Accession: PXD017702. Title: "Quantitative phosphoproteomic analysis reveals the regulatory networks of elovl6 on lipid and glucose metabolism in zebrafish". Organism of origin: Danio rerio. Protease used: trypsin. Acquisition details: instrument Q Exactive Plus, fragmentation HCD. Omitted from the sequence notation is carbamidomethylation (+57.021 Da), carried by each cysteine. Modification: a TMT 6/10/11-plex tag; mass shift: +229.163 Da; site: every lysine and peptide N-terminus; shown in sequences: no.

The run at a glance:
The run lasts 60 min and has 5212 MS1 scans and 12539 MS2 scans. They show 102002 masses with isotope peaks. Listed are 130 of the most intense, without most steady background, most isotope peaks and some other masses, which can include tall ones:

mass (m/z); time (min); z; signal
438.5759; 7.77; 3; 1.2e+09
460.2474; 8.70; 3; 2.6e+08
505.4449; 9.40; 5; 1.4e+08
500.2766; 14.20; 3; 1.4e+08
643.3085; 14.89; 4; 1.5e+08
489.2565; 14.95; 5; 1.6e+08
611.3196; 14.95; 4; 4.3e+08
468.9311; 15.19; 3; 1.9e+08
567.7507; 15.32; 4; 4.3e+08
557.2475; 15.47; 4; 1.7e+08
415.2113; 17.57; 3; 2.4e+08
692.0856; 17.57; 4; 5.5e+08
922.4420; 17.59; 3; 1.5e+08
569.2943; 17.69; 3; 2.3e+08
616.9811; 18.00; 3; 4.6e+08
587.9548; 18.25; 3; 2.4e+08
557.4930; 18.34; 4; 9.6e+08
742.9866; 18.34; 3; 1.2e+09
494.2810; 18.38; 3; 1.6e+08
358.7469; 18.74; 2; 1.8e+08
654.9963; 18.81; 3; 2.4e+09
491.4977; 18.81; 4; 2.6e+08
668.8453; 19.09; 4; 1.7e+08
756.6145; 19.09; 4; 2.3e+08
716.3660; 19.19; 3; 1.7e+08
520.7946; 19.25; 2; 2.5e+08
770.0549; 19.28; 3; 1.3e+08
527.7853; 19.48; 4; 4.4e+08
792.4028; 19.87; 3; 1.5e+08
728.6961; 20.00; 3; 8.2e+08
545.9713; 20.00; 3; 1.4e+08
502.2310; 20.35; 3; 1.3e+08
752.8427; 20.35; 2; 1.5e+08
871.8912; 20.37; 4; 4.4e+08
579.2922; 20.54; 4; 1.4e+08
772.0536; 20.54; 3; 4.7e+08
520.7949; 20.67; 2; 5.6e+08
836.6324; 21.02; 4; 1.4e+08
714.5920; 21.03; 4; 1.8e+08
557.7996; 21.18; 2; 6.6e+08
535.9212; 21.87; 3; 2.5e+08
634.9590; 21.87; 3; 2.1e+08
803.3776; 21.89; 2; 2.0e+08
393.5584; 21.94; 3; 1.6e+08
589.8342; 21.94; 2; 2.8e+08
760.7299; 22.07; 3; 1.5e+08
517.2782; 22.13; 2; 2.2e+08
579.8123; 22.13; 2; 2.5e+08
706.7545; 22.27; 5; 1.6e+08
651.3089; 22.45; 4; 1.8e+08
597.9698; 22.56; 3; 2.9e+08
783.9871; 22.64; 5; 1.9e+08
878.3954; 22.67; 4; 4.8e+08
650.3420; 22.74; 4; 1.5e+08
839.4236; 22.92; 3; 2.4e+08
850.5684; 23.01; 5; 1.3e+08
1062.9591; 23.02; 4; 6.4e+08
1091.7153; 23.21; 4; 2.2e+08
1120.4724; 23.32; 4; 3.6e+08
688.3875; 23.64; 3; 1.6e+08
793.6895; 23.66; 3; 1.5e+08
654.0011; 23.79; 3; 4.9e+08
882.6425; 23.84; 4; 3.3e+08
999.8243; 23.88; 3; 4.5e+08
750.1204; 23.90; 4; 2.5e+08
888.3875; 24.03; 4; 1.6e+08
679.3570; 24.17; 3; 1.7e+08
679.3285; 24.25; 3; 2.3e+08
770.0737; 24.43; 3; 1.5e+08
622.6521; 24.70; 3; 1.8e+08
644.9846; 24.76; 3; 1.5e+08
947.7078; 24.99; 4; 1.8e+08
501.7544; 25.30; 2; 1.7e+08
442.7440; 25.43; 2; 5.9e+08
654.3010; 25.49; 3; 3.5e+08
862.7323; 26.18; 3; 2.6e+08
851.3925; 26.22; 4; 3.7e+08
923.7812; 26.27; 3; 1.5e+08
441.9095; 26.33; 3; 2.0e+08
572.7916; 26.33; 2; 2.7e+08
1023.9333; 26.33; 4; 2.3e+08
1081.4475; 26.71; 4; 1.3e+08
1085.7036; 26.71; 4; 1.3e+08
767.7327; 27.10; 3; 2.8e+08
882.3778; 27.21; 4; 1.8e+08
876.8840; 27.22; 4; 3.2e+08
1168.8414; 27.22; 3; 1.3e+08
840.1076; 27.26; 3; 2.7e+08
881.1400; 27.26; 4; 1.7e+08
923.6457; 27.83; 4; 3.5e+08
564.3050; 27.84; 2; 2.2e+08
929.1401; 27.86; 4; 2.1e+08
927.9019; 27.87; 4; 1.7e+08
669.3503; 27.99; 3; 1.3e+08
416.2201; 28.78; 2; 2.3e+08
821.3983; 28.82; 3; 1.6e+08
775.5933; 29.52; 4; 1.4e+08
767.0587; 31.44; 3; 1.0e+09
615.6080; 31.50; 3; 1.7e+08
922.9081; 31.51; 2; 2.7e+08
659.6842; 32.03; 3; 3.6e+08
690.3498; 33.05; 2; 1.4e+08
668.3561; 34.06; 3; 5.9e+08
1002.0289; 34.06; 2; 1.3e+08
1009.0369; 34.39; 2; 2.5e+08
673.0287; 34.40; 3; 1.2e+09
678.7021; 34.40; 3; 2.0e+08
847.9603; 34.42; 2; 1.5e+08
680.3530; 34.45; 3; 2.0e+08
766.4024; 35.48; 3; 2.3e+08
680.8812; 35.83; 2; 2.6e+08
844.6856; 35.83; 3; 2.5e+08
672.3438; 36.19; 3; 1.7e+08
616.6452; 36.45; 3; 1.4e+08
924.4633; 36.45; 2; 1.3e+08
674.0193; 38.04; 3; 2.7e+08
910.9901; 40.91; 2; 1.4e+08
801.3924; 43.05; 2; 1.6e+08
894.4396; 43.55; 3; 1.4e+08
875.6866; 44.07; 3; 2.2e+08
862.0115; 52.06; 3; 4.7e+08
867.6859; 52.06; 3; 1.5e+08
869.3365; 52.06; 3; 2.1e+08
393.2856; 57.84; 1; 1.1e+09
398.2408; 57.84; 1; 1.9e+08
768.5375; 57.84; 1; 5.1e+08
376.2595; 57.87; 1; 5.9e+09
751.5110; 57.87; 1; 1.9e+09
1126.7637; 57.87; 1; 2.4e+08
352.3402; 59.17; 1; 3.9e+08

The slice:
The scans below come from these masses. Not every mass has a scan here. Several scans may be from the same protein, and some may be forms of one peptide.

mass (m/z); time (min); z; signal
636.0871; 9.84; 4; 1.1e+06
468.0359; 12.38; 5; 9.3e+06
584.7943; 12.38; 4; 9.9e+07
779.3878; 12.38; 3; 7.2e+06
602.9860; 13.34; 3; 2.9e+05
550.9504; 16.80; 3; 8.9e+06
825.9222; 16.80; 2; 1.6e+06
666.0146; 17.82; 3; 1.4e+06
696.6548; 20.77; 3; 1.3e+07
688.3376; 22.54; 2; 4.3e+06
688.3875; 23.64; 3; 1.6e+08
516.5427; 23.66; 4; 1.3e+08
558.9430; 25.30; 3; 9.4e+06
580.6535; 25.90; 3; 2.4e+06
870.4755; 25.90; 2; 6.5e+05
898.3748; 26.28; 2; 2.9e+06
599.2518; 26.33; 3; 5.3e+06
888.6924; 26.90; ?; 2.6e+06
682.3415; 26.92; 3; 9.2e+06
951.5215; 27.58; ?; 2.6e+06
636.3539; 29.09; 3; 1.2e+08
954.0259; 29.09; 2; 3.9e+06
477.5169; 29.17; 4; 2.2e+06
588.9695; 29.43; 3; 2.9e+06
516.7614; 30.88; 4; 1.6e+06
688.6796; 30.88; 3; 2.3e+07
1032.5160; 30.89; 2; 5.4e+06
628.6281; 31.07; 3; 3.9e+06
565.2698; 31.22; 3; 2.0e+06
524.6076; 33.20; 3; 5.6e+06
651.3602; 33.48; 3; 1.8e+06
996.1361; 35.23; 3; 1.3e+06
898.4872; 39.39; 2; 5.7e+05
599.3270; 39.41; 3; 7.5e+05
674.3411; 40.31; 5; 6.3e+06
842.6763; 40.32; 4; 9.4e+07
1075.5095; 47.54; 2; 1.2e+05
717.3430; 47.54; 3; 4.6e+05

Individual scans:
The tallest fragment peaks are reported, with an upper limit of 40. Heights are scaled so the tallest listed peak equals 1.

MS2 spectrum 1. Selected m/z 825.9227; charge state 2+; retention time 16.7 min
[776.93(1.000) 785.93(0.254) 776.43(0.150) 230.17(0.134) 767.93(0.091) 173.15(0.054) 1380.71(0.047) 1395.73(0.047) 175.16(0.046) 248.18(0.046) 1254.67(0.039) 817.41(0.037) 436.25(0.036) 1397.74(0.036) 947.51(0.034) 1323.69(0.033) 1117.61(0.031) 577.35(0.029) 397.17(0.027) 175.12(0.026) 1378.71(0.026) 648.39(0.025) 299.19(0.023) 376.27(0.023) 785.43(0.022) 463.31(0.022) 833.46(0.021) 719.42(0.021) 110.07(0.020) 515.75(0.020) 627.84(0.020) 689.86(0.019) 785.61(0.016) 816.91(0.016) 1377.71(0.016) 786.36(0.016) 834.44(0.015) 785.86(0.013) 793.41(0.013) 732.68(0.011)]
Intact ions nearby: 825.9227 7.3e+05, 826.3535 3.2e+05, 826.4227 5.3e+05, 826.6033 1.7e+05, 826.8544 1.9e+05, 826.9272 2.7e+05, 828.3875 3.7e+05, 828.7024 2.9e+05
Peak identities: 376.27 = y1 +K, 463.31 = y2 +S, 577.35 = y3 +N, 648.39 = y4 +A, 719.42 = y5 +A, 833.46 = y6 +N, 947.51 = y7 +N, 1117.61 = y9 +GL, 1254.67 = y10 +H, 627.84 = y10++, 397.17 = b1 +S(+79.97), 436.25 = b2-H3PO4, 834.44 = b6-H3PO4, 776.93 = precursor-H3PO4++, 816.91 = precursor-H2O++, 817.41 = precursor-NH3++, 110.07 = H immonium, 230.17 = intact tag
Putative peptide: S(+79.97)HGLNNAANSK
Reliability: 99%

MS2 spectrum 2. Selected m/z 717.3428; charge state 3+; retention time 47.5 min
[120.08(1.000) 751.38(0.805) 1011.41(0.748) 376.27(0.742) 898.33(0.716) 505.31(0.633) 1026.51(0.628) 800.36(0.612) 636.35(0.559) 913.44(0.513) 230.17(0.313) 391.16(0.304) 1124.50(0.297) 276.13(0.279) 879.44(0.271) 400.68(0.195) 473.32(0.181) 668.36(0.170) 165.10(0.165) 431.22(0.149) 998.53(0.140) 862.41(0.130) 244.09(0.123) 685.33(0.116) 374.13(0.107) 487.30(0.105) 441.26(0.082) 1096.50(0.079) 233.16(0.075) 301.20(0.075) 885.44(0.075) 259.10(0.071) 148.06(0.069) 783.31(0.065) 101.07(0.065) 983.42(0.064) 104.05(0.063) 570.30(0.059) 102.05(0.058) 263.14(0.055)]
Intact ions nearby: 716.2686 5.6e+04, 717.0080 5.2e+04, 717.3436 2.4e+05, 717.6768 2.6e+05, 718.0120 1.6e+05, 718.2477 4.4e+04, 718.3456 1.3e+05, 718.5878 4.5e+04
Peak identities: 376.27 = y1 +K, 505.31 = y2 +E, 636.35 = y3 +M, 751.38 = y4 +D, 879.44 = y5 +Q, 1026.51 = y6 +F, 301.20 = b1 +A, 783.31 = b5, 898.33 = b6 +D, 1011.41 = b7 +L, 1124.50 = b8 +I, 487.30 = y2-H2O, 862.41 = y5-NH3, 431.22 = y5-H2O++, 441.26 = b3-H3PO4, 685.33 = b5-H3PO4, 800.36 = b6-H3PO4, 913.44 = b7-H3PO4, 983.42 = a7, 1096.50 = a8, 244.09 = internal QD, 276.13 = internal FQ, 391.16 = internal FQD, 101.07 = Q immonium, 102.05 = E immonium, 104.05 = M immonium, 120.08 = F immonium, 230.17 = intact tag
Putative peptide: AAS(+79.97)EDDLIFQDMEK
Reliability: 99%

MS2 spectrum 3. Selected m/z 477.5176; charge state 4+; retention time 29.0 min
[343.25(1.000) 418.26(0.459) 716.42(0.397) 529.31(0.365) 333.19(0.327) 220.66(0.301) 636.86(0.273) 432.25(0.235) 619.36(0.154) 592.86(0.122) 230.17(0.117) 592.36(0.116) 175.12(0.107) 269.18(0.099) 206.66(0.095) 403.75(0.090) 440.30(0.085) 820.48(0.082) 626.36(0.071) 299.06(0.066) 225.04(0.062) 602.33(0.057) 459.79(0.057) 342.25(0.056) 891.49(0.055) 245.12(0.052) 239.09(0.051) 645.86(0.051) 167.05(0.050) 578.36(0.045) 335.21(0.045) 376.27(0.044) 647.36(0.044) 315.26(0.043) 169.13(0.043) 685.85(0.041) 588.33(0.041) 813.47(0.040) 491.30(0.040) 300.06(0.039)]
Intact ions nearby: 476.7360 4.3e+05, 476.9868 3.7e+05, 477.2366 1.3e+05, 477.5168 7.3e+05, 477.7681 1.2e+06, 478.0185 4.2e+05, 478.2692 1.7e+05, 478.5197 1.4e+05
Peak identities: 175.12 = y1 +R, 333.19 = y3 +AS, 432.25 = y4 +V, 529.31 = y5 +P, 626.36 = y6 +P, 685.85 = y12++, 343.25 = b1 +L, 440.30 = b2 +P, 459.79 = b6++, 245.12 = y2-NH3, 891.49 = y9-H3PO4, 588.33 = y11-H3PO4++, 636.86 = y12-H3PO4++, 592.36 = b9-H3PO4++, 315.26 = a1, 230.17 = intact tag, 592.86 = b9-H3PO4++ isotope
Putative peptide: LPPPQRPVS(+79.97)PPVASR
Reliability: 99%

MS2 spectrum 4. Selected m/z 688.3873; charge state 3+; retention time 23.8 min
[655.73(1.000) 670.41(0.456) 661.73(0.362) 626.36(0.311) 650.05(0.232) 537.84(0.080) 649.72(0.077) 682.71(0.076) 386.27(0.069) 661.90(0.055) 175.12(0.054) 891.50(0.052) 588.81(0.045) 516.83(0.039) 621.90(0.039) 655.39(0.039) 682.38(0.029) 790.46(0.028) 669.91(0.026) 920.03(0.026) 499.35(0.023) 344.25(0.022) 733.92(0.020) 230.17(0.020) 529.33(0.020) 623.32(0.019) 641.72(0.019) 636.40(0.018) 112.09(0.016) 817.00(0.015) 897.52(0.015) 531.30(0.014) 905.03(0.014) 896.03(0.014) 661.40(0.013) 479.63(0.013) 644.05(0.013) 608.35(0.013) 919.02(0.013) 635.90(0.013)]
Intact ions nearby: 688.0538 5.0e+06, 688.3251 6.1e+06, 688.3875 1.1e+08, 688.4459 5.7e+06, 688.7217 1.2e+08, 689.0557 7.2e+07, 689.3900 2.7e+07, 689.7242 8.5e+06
Against scan 3, the neutral mass is about 156.10 Da heavier. Shared peaks include scan 3's y1 and y6. Shifted by that mass, divided by the ion's charge: that scan's b1 to 499.35 (b2 here), b6++ to 537.84 (b7++ here).
Peak identities: 175.12 = y1 +R, 626.36 = y6, 386.27 = b1 +R, 499.35 = b2 +L, 537.84 = b7++, 635.90 = b9++ +PV, 608.35 = y6-H2O, 891.50 = y9-H3PO4, 733.92 = y14-H3PO4++, 790.46 = y15-H3PO4++, 529.33 = b7-NH3++, 670.41 = b10-H3PO4++, 817.00 = b13-H3PO4++, 896.03 = b15-H3PO4++, 655.73 = precursor-H3PO4+++, 682.38 = precursor-H2O+++, 682.71 = precursor-NH3+++, 112.09 = R-NH3 immonium, 230.17 = intact tag, 636.40 = b9++ isotope
Putative peptide: RLPPPQRPVS(+79.97)PPVASR
Reliability: 90%

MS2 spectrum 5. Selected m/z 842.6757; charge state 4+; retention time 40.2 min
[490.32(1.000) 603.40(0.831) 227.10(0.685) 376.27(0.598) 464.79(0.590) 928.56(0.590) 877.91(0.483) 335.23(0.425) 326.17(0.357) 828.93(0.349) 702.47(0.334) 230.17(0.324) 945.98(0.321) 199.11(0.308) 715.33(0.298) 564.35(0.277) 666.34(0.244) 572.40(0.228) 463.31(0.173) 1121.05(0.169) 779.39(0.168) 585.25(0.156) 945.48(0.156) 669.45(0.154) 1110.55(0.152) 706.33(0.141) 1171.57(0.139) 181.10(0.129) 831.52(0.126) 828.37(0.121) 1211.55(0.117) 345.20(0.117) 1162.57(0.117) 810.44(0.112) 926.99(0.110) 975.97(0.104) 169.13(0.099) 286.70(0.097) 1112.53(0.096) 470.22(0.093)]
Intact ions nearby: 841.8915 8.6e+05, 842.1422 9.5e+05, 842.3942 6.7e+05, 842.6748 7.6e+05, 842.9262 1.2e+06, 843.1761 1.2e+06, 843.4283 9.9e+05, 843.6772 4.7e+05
Peak identities: 376.27 = y1 +K, 490.32 = y2 +N, 603.40 = y3 +L, 702.47 = y4 +V, 831.52 = y5 +E, 928.56 = y6 +P, 464.79 = y6++, 345.20 = b1 +D, 715.33 = b9++, 828.37 = b11++ +PE, 877.91 = b12++ +V, 975.97 = b14++ +PV, 1112.53 = b17++ +SAD, 666.34 = b9-H3PO4++, 706.33 = b9-H2O++, 779.39 = b11-H3PO4++, 828.93 = b12-H3PO4++, 926.99 = b14-H3PO4++, 1121.05 = b18-H3PO4++, 1171.57 = b19-H3PO4++, 1211.55 = b19-H2O++, 181.10 = internal TP-H2O, 199.11 = internal TP, 227.10 = internal PE, 326.17 = internal PEV, 470.22 = internal PVSAD, 585.25 = internal PVSADD, 230.17 = intact tag
Putative peptide: DGAS(+79.97)DSETKPEVPVSADDTPEVLNK
Reliability: 65%
Also possible: DGASDS(+79.97)ETKPEVPVSADDTPEVLNK (30%)

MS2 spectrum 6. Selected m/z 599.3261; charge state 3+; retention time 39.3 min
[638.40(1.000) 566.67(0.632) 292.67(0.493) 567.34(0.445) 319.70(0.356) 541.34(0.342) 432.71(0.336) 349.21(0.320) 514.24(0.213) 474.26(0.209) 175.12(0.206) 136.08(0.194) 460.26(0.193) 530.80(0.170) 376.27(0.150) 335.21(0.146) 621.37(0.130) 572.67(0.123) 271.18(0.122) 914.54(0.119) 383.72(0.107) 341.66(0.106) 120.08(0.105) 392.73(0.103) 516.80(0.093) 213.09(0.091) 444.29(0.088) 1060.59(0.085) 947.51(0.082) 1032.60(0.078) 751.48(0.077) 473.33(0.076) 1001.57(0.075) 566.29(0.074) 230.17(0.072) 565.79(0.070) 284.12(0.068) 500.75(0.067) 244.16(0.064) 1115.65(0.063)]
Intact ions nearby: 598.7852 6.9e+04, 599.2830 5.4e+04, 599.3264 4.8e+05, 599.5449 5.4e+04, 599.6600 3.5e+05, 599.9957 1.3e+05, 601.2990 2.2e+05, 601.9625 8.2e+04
Peak identities: 175.12 = y1 +R, 444.29 = y4 +GLV, 541.34 = y5 +P, 271.18 = y5++, 638.40 = y6 +P, 319.70 = y6++, 751.48 = y7 +I, 914.54 = y8 +Y, 1001.57 = y9 +S, 341.66 = b3++ +RES(+79.97), 621.37 = y6-NH3, 292.67 = b3-H3PO4++, 349.21 = b4-H3PO4++, 392.73 = b5-H3PO4++, 432.71 = b5-H2O++, 947.51 = b6-H3PO4, 474.26 = b6-H3PO4++, 514.24 = b6-H2O++, 1060.59 = b7-H3PO4, 530.80 = b7-H3PO4++, 566.67 = precursor-H3PO4+++, 136.08 = Y immonium, 230.17 = intact tag
Putative peptide: RES(+79.97)LSYIPPGLVR
Reliability: 99%

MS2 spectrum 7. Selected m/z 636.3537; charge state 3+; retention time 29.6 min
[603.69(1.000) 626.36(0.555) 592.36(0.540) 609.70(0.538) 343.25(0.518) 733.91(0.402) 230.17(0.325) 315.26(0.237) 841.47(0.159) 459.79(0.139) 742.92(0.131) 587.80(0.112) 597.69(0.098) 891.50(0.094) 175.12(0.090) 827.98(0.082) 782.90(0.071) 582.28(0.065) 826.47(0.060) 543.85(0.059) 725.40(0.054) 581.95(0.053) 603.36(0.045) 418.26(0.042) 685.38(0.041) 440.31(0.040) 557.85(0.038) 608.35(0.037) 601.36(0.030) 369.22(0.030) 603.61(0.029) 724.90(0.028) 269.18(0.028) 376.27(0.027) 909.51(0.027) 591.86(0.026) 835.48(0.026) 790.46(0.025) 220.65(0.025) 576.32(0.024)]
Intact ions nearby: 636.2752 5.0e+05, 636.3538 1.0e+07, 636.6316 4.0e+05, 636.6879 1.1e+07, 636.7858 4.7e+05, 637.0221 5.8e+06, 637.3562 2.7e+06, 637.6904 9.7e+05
Same neutral mass as scan 3, at another charge. Recurring here: scan 3's b1, b2, b6++, y1 and y6.
Peak identities: 175.12 = y1 +R, 626.36 = y6, 782.90 = y14++, 343.25 = b1 +L, 440.31 = b2 +P, 459.79 = b6++, 557.85 = b8++ +PV, 608.35 = y6-H2O, 891.50 = y9-H3PO4, 685.38 = y13-H3PO4++, 733.91 = y14-H3PO4++, 592.36 = b9-H3PO4++, 315.26 = a1, 603.69 = precursor-H3PO4+++, 576.32 = internal PPPQR, 230.17 = intact tag
Putative peptide: LPPPQRPVS(+79.97)PPVASR
Reliability: 90%

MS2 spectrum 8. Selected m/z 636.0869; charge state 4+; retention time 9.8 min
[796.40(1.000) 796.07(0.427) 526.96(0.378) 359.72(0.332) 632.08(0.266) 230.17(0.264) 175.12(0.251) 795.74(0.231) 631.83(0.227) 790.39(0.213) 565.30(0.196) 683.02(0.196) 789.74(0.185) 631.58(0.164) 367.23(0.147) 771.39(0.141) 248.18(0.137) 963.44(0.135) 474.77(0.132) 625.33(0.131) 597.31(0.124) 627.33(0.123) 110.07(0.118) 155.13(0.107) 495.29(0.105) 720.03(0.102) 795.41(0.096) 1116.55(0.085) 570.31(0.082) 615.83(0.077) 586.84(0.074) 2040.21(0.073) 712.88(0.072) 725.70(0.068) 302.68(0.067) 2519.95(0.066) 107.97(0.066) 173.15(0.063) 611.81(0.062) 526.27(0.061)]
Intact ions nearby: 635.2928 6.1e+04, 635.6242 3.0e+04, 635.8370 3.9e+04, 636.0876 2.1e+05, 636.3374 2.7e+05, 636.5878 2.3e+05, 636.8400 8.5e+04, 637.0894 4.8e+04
Peak identities: 175.12 = y1 +R, 359.72 = y4++ +GKE, 474.77 = y6++ +TE, 526.96 = y10+++, 565.30 = y11+++ +D, 683.02 = y14+++ +HSE, 725.70 = y15+++ +Q, 367.23 = b1 +H, 495.29 = b2 +Q, 963.44 = b6, 789.74 = b15+++, 631.58 = precursor-H2O++++, 631.83 = precursor-NH3++++, 110.07 = H immonium, 230.17 = intact tag, 632.08 = precursor-NH3++++ isotope
Putative peptide: HQHSEDKGSETEGKER
Reliability: 80%

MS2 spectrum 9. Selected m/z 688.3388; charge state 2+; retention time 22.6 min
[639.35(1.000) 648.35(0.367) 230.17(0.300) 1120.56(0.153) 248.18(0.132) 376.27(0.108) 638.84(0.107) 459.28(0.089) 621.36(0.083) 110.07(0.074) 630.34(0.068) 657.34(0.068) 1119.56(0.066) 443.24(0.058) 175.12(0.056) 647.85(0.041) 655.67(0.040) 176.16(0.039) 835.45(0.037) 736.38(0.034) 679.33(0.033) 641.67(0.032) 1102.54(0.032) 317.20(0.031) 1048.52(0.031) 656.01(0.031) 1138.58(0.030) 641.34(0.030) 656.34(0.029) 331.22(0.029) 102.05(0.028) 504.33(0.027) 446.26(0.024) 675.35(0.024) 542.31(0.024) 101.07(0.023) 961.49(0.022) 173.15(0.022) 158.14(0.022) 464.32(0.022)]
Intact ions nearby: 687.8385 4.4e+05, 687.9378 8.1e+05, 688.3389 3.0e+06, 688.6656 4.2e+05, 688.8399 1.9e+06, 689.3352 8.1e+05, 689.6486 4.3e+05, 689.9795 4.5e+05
Peak identities: 376.27 = y1 +K, 621.36 = y3 +MN, 736.38 = y4 +D, 835.45 = y5 +V, 317.20 = b1 +S, 961.49 = y7-H3PO4, 443.24 = b3-H3PO4, 542.31 = b4-H3PO4, 657.34 = b5-H3PO4, 639.35 = precursor-H3PO4++, 679.33 = precursor-H2O++, 230.17 = intact tag
Putative peptide: SGS(+79.97)VDMNK
Reliability: 95%

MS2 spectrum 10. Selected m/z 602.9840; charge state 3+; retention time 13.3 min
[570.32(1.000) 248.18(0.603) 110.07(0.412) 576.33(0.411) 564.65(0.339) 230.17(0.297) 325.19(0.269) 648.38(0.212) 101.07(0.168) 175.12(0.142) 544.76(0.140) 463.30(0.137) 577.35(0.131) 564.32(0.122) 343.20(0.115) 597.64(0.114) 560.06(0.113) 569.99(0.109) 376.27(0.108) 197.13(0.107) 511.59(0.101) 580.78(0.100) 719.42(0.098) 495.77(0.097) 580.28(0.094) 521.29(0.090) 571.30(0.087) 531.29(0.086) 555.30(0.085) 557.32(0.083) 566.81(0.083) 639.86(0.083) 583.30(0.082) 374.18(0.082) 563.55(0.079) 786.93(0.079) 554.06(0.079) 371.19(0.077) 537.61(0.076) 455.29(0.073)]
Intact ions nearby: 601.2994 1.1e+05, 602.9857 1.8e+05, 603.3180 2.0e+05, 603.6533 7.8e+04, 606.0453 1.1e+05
Relative to scan 1, the neutral mass is about 156.10 Da heavier. Recurring here: scan 1's y1, y2, y3, y4 and y5.
Peak identities: 376.27 = y1 +K, 463.30 = y2 +S, 577.35 = y3 +N, 648.38 = y4 +A, 719.42 = y5 +A, 374.18 = b4++, 544.76 = b7++ +LNN, 580.28 = b8++ +A, 455.29 = b2-H3PO4, 325.19 = b4-H3PO4++, 495.77 = b7-H3PO4++, 531.29 = b8-H3PO4++, 566.81 = b9-H3PO4++, 570.32 = precursor-H3PO4+++, 110.07 = H immonium, 230.17 = intact tag, 580.78 = b8++ isotope
Putative peptide: RS(+79.97)HGLNNAANSK
Reliability: 99%

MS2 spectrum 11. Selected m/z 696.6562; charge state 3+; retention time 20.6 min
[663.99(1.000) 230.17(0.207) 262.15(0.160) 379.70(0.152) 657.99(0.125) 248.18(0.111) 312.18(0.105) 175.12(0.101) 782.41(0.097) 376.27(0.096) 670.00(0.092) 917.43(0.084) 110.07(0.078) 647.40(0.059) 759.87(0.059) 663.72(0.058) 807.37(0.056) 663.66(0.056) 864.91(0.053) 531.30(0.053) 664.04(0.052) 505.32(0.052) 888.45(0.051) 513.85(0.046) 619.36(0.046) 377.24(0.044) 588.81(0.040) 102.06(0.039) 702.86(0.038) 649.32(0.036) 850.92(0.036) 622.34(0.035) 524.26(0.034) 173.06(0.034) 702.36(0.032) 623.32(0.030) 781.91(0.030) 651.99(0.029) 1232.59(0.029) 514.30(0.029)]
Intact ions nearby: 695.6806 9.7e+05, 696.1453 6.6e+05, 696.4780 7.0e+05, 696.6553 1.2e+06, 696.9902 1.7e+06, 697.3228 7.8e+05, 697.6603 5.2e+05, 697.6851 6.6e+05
Peak identities: 175.12 = y1 +R, 262.15 = y2 +S, 379.70 = y6++, 377.24 = b1 +F, 514.30 = b2 +H, 807.37 = y14-H3PO4++, 1232.59 = b9-H3PO4, 864.91 = b13-H3PO4++, 663.99 = precursor-H3PO4+++, 102.06 = E immonium, 110.07 = H immonium, 230.17 = intact tag
Putative peptide: FHSSSTTWS(+79.97)PNRESR
Reliability: 55%
Also possible: FHS(+79.97)SSTTWSPNRESR (10%); FHSS(+79.97)STTWSPNRESR (10%); FHSSS(+79.97)TTWSPNRESR (10%)

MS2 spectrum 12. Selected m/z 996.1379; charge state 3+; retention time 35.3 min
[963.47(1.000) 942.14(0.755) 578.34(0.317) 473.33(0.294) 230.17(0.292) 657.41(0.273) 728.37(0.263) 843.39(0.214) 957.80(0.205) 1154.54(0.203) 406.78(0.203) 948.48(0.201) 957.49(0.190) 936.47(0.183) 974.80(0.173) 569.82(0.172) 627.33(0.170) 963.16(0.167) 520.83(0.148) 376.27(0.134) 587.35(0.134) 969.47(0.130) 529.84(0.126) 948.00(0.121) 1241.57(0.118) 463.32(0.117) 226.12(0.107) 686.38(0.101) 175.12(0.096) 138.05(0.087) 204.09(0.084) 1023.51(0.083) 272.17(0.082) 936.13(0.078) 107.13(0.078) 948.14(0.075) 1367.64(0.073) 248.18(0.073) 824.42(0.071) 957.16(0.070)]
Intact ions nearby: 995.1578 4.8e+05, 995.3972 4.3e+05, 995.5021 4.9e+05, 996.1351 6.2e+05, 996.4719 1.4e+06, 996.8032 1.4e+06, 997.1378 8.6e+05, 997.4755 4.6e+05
Peak identities: 175.12 = y1 +R, 728.37 = y6, 843.39 = y7 +D, 1154.54 = y10 +PVD, 1241.57 = y11 +S, 569.82 = b5++, 627.33 = b6++ +D, 406.78 = b3-H3PO4++, 463.32 = b4-H3PO4++, 520.83 = b5-H3PO4++, 578.34 = b6-H3PO4++, 686.38 = b8-H3PO4++, 824.42 = b10-H3PO4++, 1023.51 = b14-H3PO4++, 963.47 = precursor-H3PO4+++, 974.80 = precursor-CH4SO+++, 230.17 = intact tag
Putative peptide: RKS(+79.97)IDDSEM(+15.99)ESPVDDVFYSGR
Reliability: 99%

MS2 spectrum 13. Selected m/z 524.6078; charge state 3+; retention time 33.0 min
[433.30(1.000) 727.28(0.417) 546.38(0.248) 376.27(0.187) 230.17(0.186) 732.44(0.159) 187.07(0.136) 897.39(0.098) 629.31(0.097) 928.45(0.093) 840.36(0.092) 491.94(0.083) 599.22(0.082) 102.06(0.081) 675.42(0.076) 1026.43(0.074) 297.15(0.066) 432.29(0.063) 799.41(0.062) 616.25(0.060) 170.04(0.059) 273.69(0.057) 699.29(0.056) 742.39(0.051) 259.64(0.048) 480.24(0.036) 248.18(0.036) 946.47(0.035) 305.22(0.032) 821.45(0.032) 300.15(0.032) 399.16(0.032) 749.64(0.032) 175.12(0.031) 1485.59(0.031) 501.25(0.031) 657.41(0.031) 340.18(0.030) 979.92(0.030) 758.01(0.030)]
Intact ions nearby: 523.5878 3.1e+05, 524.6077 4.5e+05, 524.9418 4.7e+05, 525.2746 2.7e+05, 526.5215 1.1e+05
Peak identities: 376.27 = y1 +K, 433.30 = y2 +G, 546.38 = y3 +L, 273.69 = y3++, 675.42 = y4 +E, 732.44 = y5 +G, 599.22 = b3 +SS(+79.97)D, 727.28 = b4 +Q, 840.36 = b5 +L, 897.39 = b6 +G, 1026.43 = b7 +E, 657.41 = y4-H2O, 501.25 = b3-H3PO4, 629.31 = b4-H3PO4, 742.39 = b5-H3PO4, 799.41 = b6-H3PO4, 928.45 = b7-H3PO4, 699.29 = a4, 491.94 = precursor-H3PO4+++, 187.07 = internal GE, 300.15 = internal LGE, 102.06 = E immonium, 230.17 = intact tag
Putative peptide: SS(+79.97)DQLGELGK
Reliability: 55%
Also possible: S(+79.97)SDQLGELGK (40%)

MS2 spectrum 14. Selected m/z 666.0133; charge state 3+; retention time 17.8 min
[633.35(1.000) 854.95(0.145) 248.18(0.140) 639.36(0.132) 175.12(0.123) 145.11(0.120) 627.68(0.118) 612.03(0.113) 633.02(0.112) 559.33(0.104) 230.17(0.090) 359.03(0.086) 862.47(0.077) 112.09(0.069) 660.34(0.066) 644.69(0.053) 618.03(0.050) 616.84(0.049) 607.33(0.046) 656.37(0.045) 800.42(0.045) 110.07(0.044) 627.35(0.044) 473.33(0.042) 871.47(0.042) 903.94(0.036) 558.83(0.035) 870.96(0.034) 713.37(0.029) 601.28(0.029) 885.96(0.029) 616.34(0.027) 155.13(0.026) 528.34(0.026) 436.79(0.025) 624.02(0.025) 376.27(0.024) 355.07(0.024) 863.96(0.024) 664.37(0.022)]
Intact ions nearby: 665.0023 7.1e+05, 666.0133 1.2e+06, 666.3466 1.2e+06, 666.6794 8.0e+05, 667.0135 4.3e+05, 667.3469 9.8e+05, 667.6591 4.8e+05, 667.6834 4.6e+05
Peak identities: 175.12 = y1 +R, 436.79 = b3++ +RKE, 713.37 = b8++, 664.37 = b8-H3PO4++, 862.47 = b12-H3PO4++, 633.35 = precursor-H3PO4+++, 660.34 = precursor-NH3+++, 112.09 = R-NH3 immonium, 230.17 = intact tag
Putative peptide: RKES(+79.97)EGAEAPLDR
Reliability: 90%

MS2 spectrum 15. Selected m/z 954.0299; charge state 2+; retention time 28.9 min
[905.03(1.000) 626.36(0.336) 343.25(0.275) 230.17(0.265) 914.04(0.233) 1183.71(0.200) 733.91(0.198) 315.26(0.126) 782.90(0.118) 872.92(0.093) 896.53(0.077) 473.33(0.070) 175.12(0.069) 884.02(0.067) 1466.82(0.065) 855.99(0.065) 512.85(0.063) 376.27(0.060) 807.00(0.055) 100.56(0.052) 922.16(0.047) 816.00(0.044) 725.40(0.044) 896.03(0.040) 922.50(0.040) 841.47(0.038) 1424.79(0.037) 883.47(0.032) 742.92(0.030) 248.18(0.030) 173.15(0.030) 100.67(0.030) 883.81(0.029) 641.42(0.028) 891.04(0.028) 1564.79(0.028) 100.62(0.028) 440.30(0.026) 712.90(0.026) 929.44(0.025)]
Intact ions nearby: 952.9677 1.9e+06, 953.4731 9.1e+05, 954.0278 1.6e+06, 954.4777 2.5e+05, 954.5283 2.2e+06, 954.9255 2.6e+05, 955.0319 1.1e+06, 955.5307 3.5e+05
Same neutral mass as scan 3, in a different charge state and at about the same time. Recurring here: that scan's b1, b2, y1 and y6.
Peak identities: 175.12 = y1 +R, 626.36 = y6, 1564.79 = y14, 782.90 = y14++, 343.25 = b1 +L, 440.30 = b2 +P, 1466.82 = y14-H3PO4, 733.91 = y14-H3PO4++, 1183.71 = b9-H3PO4, 315.26 = a1, 905.03 = precursor-H3PO4++, 230.17 = intact tag
Putative peptide: LPPPQRPVS(+79.97)PPVASR
Reliability: 90%

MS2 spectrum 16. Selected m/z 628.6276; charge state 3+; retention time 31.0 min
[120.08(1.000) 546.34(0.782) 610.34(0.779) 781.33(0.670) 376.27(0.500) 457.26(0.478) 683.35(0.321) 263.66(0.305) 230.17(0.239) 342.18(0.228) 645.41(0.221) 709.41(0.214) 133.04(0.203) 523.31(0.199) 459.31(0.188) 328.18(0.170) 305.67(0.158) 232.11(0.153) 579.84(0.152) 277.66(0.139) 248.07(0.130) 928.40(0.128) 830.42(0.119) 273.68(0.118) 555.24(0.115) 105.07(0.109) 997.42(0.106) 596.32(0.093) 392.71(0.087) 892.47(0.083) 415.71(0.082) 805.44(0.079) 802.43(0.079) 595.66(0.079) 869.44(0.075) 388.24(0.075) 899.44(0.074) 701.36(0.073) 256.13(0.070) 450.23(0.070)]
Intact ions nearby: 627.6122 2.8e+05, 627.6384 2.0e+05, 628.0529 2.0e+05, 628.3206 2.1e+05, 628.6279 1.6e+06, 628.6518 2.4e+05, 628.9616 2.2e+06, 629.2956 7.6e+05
Peak identities: 376.27 = y1 +K, 523.31 = y2 +M(+15.99), 610.34 = y3 +S, 305.67 = y3++, 709.41 = y4 +V, 869.44 = y5 +C, 781.33 = b5, 928.40 = b6 +F, 459.31 = y2-CH4SO, 546.34 = y3-CH4SO, 273.68 = y3-CH4SO++, 645.41 = y4-CH4SO, 805.44 = y5-CH4SO, 892.47 = y6-CH4SO, 683.35 = b5-H3PO4, 830.42 = b6-H3PO4, 997.42 = b7-H2O, 248.07 = internal SC, 120.08 = F immonium, 133.04 = C(cam) immonium, 230.17 = intact tag
Putative peptide: ATS(+79.97)PDFSCVSM(+15.99)K
Reliability: 90%
Also possible: AT(+79.97)SPDFSCVSM(+15.99)K (5%)

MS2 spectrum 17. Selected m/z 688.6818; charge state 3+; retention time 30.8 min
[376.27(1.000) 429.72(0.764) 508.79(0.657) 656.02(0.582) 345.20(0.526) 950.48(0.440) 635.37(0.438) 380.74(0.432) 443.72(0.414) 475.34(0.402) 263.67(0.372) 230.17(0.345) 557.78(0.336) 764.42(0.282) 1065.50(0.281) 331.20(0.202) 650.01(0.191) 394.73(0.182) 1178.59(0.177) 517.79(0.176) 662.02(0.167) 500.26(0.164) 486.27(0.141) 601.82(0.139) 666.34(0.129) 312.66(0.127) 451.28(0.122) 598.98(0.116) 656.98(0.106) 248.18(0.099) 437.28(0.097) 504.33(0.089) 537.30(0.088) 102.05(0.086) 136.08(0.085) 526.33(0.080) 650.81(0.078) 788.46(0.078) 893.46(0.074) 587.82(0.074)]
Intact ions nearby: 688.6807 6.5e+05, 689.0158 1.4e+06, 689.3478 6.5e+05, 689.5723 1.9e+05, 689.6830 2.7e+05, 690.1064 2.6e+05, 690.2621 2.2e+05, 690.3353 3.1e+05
Peak identities: 376.27 = y1 +K, 475.34 = y2 +V, 635.37 = y3 +C, 764.42 = y4 +E, 893.46 = y5 +E, 950.48 = y6 +G, 1065.50 = y7 +D, 1178.59 = y8 +I, 312.66 = b3++ +RAS(+79.97), 443.72 = b5++ +YV, 500.26 = b6++ +I, 557.78 = b7++ +D, 650.81 = b9++ +GE, 526.33 = b3-H3PO4, 263.67 = b3-H3PO4++, 345.20 = b4-H3PO4++, 788.46 = b5-H3PO4, 394.73 = b5-H3PO4++, 451.28 = b6-H3PO4++, 508.79 = b7-H3PO4++, 537.30 = b8-H3PO4++, 601.82 = b9-H3PO4++, 666.34 = b10-H3PO4++, 656.02 = precursor-H3PO4+++, 102.05 = E immonium, 136.08 = Y immonium, 230.17 = intact tag
Putative peptide: RAS(+79.97)YVIDGEECVK
Reliability: 99%

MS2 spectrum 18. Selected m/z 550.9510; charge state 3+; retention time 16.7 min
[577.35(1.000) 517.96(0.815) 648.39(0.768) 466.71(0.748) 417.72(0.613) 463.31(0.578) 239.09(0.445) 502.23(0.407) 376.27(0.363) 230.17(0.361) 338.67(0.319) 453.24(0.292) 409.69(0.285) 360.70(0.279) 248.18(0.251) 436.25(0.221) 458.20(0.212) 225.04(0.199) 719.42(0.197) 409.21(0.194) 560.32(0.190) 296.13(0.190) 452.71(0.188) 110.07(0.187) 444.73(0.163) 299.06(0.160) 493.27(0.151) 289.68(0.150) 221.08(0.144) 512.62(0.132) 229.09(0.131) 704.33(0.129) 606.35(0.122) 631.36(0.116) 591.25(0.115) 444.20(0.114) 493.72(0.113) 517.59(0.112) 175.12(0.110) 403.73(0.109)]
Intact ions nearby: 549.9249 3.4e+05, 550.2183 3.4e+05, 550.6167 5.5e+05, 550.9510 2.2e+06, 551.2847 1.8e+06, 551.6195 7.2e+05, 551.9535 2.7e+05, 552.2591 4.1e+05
The same neutral mass as scan 1, at another charge and at about the same time. Shared peaks include scan 1's y1, y2, y3, y4 and y5.
Peak identities: 376.27 = y1 +K, 463.31 = y2 +S, 577.35 = y3 +N, 648.39 = y4 +A, 719.42 = y5 +A, 591.25 = b3 +S(+79.97)HG, 296.13 = b3++, 704.33 = b4 +L, 409.69 = b5++ +N, 466.71 = b6++ +N, 502.23 = b7++ +A, 560.32 = y3-NH3, 631.36 = y4-NH3, 436.25 = b2-H3PO4, 493.27 = b3-H3PO4, 606.35 = b4-H3PO4, 360.70 = b5-H3PO4++, 417.72 = b6-H3PO4++, 458.20 = b6-NH3++, 453.24 = b7-H3PO4++, 493.72 = b7-NH3++, 229.09 = internal NN, 110.07 = H immonium, 230.17 = intact tag
Putative peptide: S(+79.97)HGLNNAANSK
Reliability: 99%

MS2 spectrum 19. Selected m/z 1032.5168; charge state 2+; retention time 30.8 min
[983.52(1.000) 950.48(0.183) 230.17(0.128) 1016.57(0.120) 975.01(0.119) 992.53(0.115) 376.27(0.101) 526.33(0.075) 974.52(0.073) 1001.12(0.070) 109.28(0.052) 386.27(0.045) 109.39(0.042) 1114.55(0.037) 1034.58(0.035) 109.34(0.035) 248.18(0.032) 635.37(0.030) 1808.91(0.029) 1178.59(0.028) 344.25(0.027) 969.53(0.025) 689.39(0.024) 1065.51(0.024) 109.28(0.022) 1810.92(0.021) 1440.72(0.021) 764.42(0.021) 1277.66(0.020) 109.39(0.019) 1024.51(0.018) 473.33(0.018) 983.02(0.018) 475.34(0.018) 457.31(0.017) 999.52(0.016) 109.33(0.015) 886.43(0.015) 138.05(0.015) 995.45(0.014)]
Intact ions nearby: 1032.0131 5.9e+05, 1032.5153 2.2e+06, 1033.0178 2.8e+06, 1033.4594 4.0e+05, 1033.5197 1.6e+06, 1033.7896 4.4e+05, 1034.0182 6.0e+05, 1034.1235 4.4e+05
Same neutral mass as scan 17, in a different charge state and at about the same time. The peaks in common include scan 17's y1, y2, y3, y4, y6, y7 and y8.
Peak identities: 376.27 = y1 +K, 475.34 = y2 +V, 635.37 = y3 +C, 764.42 = y4 +E, 950.48 = y6 +GE, 1065.51 = y7 +D, 1178.59 = y8 +I, 1277.66 = y9 +V, 1440.72 = y10 +Y, 386.27 = b1 +R, 457.31 = b2 +A, 886.43 = b5 +S(+79.97)YV, 999.52 = b6 +I, 1114.55 = b7 +D, 526.33 = b3-H3PO4, 689.39 = b4-H3PO4, 1016.57 = b7-H3PO4, 983.52 = precursor-H3PO4++, 230.17 = intact tag
Putative peptide: RAS(+79.97)YVIDGEECVK
Reliability: 99%

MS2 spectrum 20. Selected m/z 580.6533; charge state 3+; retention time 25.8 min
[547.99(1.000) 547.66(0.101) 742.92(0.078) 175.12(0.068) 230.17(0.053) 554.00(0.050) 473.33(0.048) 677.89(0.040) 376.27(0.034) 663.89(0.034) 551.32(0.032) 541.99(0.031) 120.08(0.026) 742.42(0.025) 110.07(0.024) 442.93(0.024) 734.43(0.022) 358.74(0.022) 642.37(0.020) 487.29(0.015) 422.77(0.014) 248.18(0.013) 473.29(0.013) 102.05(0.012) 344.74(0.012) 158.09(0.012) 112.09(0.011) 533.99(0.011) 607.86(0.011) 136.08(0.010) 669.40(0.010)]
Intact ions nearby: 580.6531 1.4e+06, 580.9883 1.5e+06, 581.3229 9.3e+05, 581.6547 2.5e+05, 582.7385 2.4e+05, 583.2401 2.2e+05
Peak identities: 175.12 = y1 +R, 358.74 = b2++ +KE, 422.77 = b3++ +Q, 487.29 = b4++ +E, 551.32 = b5++ +Q, 607.86 = b6++ +L, 158.09 = y1-NH3, 669.40 = y6-H3PO4, 642.37 = b7-H3PO4++, 677.89 = b8-H3PO4++, 734.43 = b9-H3PO4++, 547.99 = precursor-H3PO4+++, 102.05 = E immonium, 112.09 = R-NH3 immonium, 230.17 = intact tag
Putative peptide: KEQEQLS(+79.97)ALR
Reliability: 99%

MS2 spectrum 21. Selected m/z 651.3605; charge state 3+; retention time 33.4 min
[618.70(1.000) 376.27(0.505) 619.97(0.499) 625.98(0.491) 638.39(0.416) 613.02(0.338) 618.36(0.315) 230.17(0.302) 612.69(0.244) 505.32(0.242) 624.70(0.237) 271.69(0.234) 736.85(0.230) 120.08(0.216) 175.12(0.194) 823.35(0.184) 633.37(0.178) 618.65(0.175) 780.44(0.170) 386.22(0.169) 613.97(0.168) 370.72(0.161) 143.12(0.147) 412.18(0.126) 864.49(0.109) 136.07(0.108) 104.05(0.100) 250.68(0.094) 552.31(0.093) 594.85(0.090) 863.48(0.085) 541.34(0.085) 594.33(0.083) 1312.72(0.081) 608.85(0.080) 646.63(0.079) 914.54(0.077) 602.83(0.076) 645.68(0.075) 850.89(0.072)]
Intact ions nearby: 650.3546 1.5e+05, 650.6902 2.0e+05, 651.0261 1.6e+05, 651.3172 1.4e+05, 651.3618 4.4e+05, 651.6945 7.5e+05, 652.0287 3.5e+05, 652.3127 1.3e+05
Against scan 6, this peptide measures about 156.10 Da heavier. Shared peaks include that scan's y1, y5, y6 and y8.
Peak identities: 175.12 = y1 +R, 541.34 = y5, 638.39 = y6 +P, 914.54 = y8 +YI, 271.69 = b2++ +RR, 1312.72 = y12-H3PO4, 370.72 = b4-H3PO4++, 552.31 = b7-H3PO4++, 608.85 = b8-H3PO4++, 618.70 = precursor-H3PO4+++, 645.68 = precursor-NH3+++, 136.07 = Y immonium, 230.17 = intact tag
Putative peptide: RRES(+79.97)LSYIPPGLVR
Reliability: 95%

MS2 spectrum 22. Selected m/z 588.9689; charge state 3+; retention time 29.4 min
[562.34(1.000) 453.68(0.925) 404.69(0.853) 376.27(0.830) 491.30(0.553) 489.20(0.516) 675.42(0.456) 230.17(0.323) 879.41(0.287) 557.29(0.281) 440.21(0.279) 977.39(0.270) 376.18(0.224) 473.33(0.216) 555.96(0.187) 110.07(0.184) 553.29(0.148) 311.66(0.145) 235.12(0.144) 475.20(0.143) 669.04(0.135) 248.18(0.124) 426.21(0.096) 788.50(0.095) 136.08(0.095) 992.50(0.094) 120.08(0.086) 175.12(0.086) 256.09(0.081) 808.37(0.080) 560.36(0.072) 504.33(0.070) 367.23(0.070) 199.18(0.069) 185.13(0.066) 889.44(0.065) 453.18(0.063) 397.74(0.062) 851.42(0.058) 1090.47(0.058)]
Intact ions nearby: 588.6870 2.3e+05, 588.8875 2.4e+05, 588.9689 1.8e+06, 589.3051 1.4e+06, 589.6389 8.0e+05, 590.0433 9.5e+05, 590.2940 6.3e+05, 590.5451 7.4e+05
Peak identities: 376.27 = y1 +K, 491.30 = y2 +D, 562.34 = y3 +A, 675.42 = y4 +L, 788.50 = y5 +L, 367.23 = b1 +H, 553.29 = b3 +AD, 453.68 = b6++ +S(+79.97)EG, 977.39 = b7 +A, 489.20 = b7++, 1090.47 = b8 +L, 311.66 = b4-H3PO4++, 376.18 = b5-H3PO4++, 808.37 = b6-H3PO4, 404.69 = b6-H3PO4++, 879.41 = b7-H3PO4, 440.21 = b7-H3PO4++, 992.50 = b8-H3PO4, 185.13 = internal AL, 110.07 = H immonium, 230.17 = intact tag
Putative peptide: HADS(+79.97)EGALLADK
Reliability: 99%

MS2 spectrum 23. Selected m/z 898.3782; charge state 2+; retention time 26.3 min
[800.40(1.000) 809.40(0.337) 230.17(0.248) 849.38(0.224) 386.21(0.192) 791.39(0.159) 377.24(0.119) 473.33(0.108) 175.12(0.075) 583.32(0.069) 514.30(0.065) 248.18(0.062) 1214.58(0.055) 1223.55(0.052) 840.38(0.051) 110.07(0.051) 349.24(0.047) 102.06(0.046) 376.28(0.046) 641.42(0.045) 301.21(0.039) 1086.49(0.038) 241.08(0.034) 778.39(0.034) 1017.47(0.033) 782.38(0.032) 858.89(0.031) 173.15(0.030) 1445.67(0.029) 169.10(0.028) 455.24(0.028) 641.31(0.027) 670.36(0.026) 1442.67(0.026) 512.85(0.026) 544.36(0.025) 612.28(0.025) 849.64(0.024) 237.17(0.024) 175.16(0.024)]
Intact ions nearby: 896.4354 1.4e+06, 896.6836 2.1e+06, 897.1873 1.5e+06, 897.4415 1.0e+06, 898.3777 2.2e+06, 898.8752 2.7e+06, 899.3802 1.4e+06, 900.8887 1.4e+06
Peak identities: 175.12 = y1 +R, 386.21 = y3 +PN, 377.24 = b1 +F, 514.30 = b2 +H, 455.24 = y4-H3PO4, 641.31 = y5-H3PO4, 1017.47 = y9-H3PO4, 583.32 = b3-H3PO4, 670.36 = b4-H3PO4, 349.24 = a1, 849.38 = precursor-H3PO4++, 110.07 = H immonium, 230.17 = intact tag
Putative peptide: FHS(+79.97)SSTTWS(+79.97)PNR
Reliability: 95%

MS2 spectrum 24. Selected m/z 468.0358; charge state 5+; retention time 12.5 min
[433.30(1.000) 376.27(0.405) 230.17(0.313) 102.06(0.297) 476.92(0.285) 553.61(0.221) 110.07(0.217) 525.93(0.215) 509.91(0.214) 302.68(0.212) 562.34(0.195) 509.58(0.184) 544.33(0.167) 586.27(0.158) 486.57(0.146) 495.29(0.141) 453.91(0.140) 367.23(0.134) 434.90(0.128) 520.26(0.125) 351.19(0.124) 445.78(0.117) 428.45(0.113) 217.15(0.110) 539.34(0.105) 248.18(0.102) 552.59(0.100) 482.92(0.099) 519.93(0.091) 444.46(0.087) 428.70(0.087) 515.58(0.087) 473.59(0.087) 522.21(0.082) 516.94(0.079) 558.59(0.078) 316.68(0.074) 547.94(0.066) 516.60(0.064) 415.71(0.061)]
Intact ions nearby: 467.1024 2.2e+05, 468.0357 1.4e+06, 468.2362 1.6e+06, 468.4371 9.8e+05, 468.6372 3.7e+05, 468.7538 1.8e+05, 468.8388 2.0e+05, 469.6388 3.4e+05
Peak identities: 376.27 = y1 +K, 433.30 = y2 +G, 217.15 = y2++, 562.34 = y3 +E, 367.23 = b1 +H, 495.29 = b2 +Q, 316.68 = b3++ +H, 522.21 = b6++ +S(+79.97)ED, 486.57 = b8+++ +KG, 515.58 = b9+++ +S, 558.59 = b10+++ +E, 544.33 = y3-H2O, 351.19 = b4-H3PO4++, 415.71 = b5-H3PO4++, 102.06 = E immonium, 110.07 = H immonium, 230.17 = intact tag
Putative peptide: HQHS(+79.97)EDKGSETEGK
Reliability: 98%

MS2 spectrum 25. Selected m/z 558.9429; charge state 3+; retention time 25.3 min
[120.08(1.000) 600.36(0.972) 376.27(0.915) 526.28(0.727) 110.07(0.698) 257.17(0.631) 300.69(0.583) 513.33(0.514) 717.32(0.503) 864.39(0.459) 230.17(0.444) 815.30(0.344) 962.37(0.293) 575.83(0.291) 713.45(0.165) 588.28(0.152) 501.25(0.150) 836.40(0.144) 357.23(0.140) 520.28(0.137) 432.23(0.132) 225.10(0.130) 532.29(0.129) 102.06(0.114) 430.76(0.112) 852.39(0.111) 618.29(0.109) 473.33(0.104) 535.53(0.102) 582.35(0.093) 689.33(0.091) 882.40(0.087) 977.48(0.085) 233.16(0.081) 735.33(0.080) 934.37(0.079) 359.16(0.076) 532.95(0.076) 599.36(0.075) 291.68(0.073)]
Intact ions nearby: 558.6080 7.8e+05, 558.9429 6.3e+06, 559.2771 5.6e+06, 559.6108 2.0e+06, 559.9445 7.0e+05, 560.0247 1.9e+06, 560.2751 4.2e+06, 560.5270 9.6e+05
Peak identities: 376.27 = y1 +K, 513.33 = y2 +H, 257.17 = y2++, 600.36 = y3 +S, 300.69 = y3++, 713.45 = y4 +I, 357.23 = y4++, 430.76 = y5++ +F, 432.23 = b2 +SD, 815.30 = b5 +S(+79.97)SE, 962.37 = b6 +F, 582.35 = y3-H2O, 291.68 = y3-H2O++, 501.25 = b3-H3PO4, 588.28 = b4-H3PO4, 717.32 = b5-H3PO4, 864.39 = b6-H3PO4, 977.48 = b7-H3PO4, 934.37 = a6, 526.28 = precursor-H3PO4+++, 225.10 = internal SH, 102.06 = E immonium, 110.07 = H immonium, 120.08 = F immonium, 230.17 = intact tag
Putative peptide: SDS(+79.97)SEFISHK
Reliability: 70%
Also possible: SDSS(+79.97)EFISHK (25%)

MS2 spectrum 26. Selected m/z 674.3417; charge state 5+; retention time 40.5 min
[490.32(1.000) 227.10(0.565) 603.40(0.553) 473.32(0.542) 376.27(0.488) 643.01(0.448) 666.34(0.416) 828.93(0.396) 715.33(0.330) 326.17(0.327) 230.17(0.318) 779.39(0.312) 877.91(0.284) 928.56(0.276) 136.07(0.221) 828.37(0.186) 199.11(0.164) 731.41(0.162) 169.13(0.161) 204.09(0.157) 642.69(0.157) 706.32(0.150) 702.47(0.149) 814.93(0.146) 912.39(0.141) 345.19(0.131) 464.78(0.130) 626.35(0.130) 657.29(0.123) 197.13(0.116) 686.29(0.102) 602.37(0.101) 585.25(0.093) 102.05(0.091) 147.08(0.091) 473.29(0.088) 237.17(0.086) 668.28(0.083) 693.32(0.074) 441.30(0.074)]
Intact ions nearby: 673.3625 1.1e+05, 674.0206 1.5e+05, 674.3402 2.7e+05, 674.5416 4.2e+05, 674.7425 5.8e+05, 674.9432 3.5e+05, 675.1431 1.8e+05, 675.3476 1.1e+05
Peak identities: 376.27 = y1 +K, 490.32 = y2 +N, 603.40 = y3 +L, 702.47 = y4 +V, 928.56 = y6 +PE, 464.78 = y6++, 345.19 = b1 +D, 715.33 = b9++, 877.91 = b12++ +PEV, 473.29 = y2-NH3, 657.29 = b5-H3PO4, 666.34 = b9-H3PO4++, 706.32 = b9-H2O++, 779.39 = b11-H3PO4++, 828.93 = b12-H3PO4++, 169.13 = internal VP-CO, 197.13 = internal VP, 199.11 = internal TP, 227.10 = internal PE, 326.17 = internal PEV, 585.25 = internal PVSADD, 102.05 = E immonium, 230.17 = intact tag
Putative peptide: DGAS(+79.97)DSETKPEVPVSADDTPEVLNK
Reliability: 70%
Also possible: DGASDS(+79.97)ETKPEVPVSADDTPEVLNK (20%)

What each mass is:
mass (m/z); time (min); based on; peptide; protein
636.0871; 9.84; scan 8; HQHSEDKGSETEGKER (uncertain); cds2, if the peptide is right
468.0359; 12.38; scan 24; HQHS(+79.97)EDKGSETEGK; cds2
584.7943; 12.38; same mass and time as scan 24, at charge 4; HQHS(+79.97)EDKGSETEGK; cds2
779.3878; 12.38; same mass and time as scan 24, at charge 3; HQHS(+79.97)EDKGSETEGK; cds2
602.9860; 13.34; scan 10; RS(+79.97)HGLNNAANSK; spag1a
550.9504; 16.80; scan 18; S(+79.97)HGLNNAANSK; spag1a
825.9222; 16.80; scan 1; S(+79.97)HGLNNAANSK; spag1a
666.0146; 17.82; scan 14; RKES(+79.97)EGAEAPLDR; scaf11
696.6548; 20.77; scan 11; FHSSSTTWS(+79.97)PNRESR (site uncertain); scaf11
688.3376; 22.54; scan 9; SGS(+79.97)VDMNK; c3a.2
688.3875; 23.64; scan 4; RLPPPQRPVS(+79.97)PPVASR; RNA-binding protein 14 (Q6P0G2)
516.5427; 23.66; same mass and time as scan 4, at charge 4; RLPPPQRPVS(+79.97)PPVASR; RNA-binding protein 14 (Q6P0G2)
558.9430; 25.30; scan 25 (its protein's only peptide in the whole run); SDS(+79.97)SEFISHK (site uncertain); dennd1c (rests on one peptide)
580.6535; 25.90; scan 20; KEQEQLS(+79.97)ALR; atp5if1b
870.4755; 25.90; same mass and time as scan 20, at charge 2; KEQEQLS(+79.97)ALR; atp5if1b
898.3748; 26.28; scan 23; FHS(+79.97)SSTTWS(+79.97)PNR; scaf11
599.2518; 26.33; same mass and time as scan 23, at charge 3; FHS(+79.97)SSTTWS(+79.97)PNR; scaf11
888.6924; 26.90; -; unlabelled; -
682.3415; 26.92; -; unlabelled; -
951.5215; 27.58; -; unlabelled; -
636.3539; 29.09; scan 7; LPPPQRPVS(+79.97)PPVASR; RNA-binding protein 14 (Q6P0G2)
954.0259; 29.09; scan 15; LPPPQRPVS(+79.97)PPVASR; RNA-binding protein 14 (Q6P0G2)
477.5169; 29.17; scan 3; LPPPQRPVS(+79.97)PPVASR; RNA-binding protein 14 (Q6P0G2)
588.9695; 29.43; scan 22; HADS(+79.97)EGALLADK; Uncharacterized protein isoform X1 (A0AB32T943)
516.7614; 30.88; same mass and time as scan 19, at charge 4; RAS(+79.97)YVIDGEECVK; c3a.2
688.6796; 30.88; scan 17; RAS(+79.97)YVIDGEECVK; c3a.2
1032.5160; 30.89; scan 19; RAS(+79.97)YVIDGEECVK; c3a.2
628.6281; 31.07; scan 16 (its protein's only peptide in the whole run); ATS(+79.97)PDFSCVSM(+15.99)K (site uncertain); NACHT, LRR and PYD domains-containing protein 3-like isoform X1 (A0AC58J421) (rests on one peptide)
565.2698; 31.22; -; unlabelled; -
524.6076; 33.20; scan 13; SS(+79.97)DQLGELGK (site uncertain); atp5if1b
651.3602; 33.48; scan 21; RRES(+79.97)LSYIPPGLVR; Uncharacterized protein isoform X1 (A0AB32T943)
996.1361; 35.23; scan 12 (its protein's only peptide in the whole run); RKS(+79.97)IDDSEM(+15.99)ESPVDDVFYSGR; nfixb (rests on one peptide)
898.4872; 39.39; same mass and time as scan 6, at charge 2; RES(+79.97)LSYIPPGLVR; Uncharacterized protein isoform X1 (A0AB32T943)
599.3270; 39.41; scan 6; RES(+79.97)LSYIPPGLVR; Uncharacterized protein isoform X1 (A0AB32T943)
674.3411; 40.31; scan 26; DGAS(+79.97)DSETKPEVPVSADDTPEVLNK (site uncertain); cds2
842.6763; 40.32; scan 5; DGAS(+79.97)DSETKPEVPVSADDTPEVLNK (site uncertain); cds2
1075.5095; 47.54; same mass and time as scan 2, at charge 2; AAS(+79.97)EDDLIFQDMEK; Uncharacterized protein isoform X1 (A0AB32T943)
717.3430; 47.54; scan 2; AAS(+79.97)EDDLIFQDMEK; Uncharacterized protein isoform X1 (A0AB32T943)

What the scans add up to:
- Scans 1, 10 and 18: 2 peptides of Sperm-associated antigen 1A (spag1a, F1RBN2). These scans cover residues 69-80 of its 427 residues.
- Scans 2, 6, 21 and 22: 4 peptides of Uncharacterized protein isoform X1 (loc137488059, A0AB32T943). These scans cover residues 26-37, 371-384 and 544-557 of its 856 residues.
- Scans 3, 4, 7 and 15: 2 peptides of RNA-binding protein 14 (zgc:77262, Q6P0G2). These scans cover residues 239-254 of its 331 residues.
- Scans 5, 24 and 26: 2 peptides of Phosphatidate cytidylyltransferase (cds2, Q7SXP9). These scans cover residues 16-29 and 32-56 of its 444 residues. Scan 8 may belong here too.
- Scans 9, 17 and 19: 2 peptides of Complement C3 (c3a.2, Q3MU74). These scans cover residues 706-718 and 1311-1318 of its 1651 residues.
- Scans 11, 14 and 23: 3 peptides of Protein SCAF11 isoform X1 (scaf11, A0AC58J8U3). These scans cover residues 760-774 and 1005-1017 of its 1321 residues.
- Scans 13 and 20: 2 peptides of ATPase inhibitor B, mitochondrial (atp5if1b, Q1LYB6). These scans cover residues 20-29 and 63-72 of its 107 residues.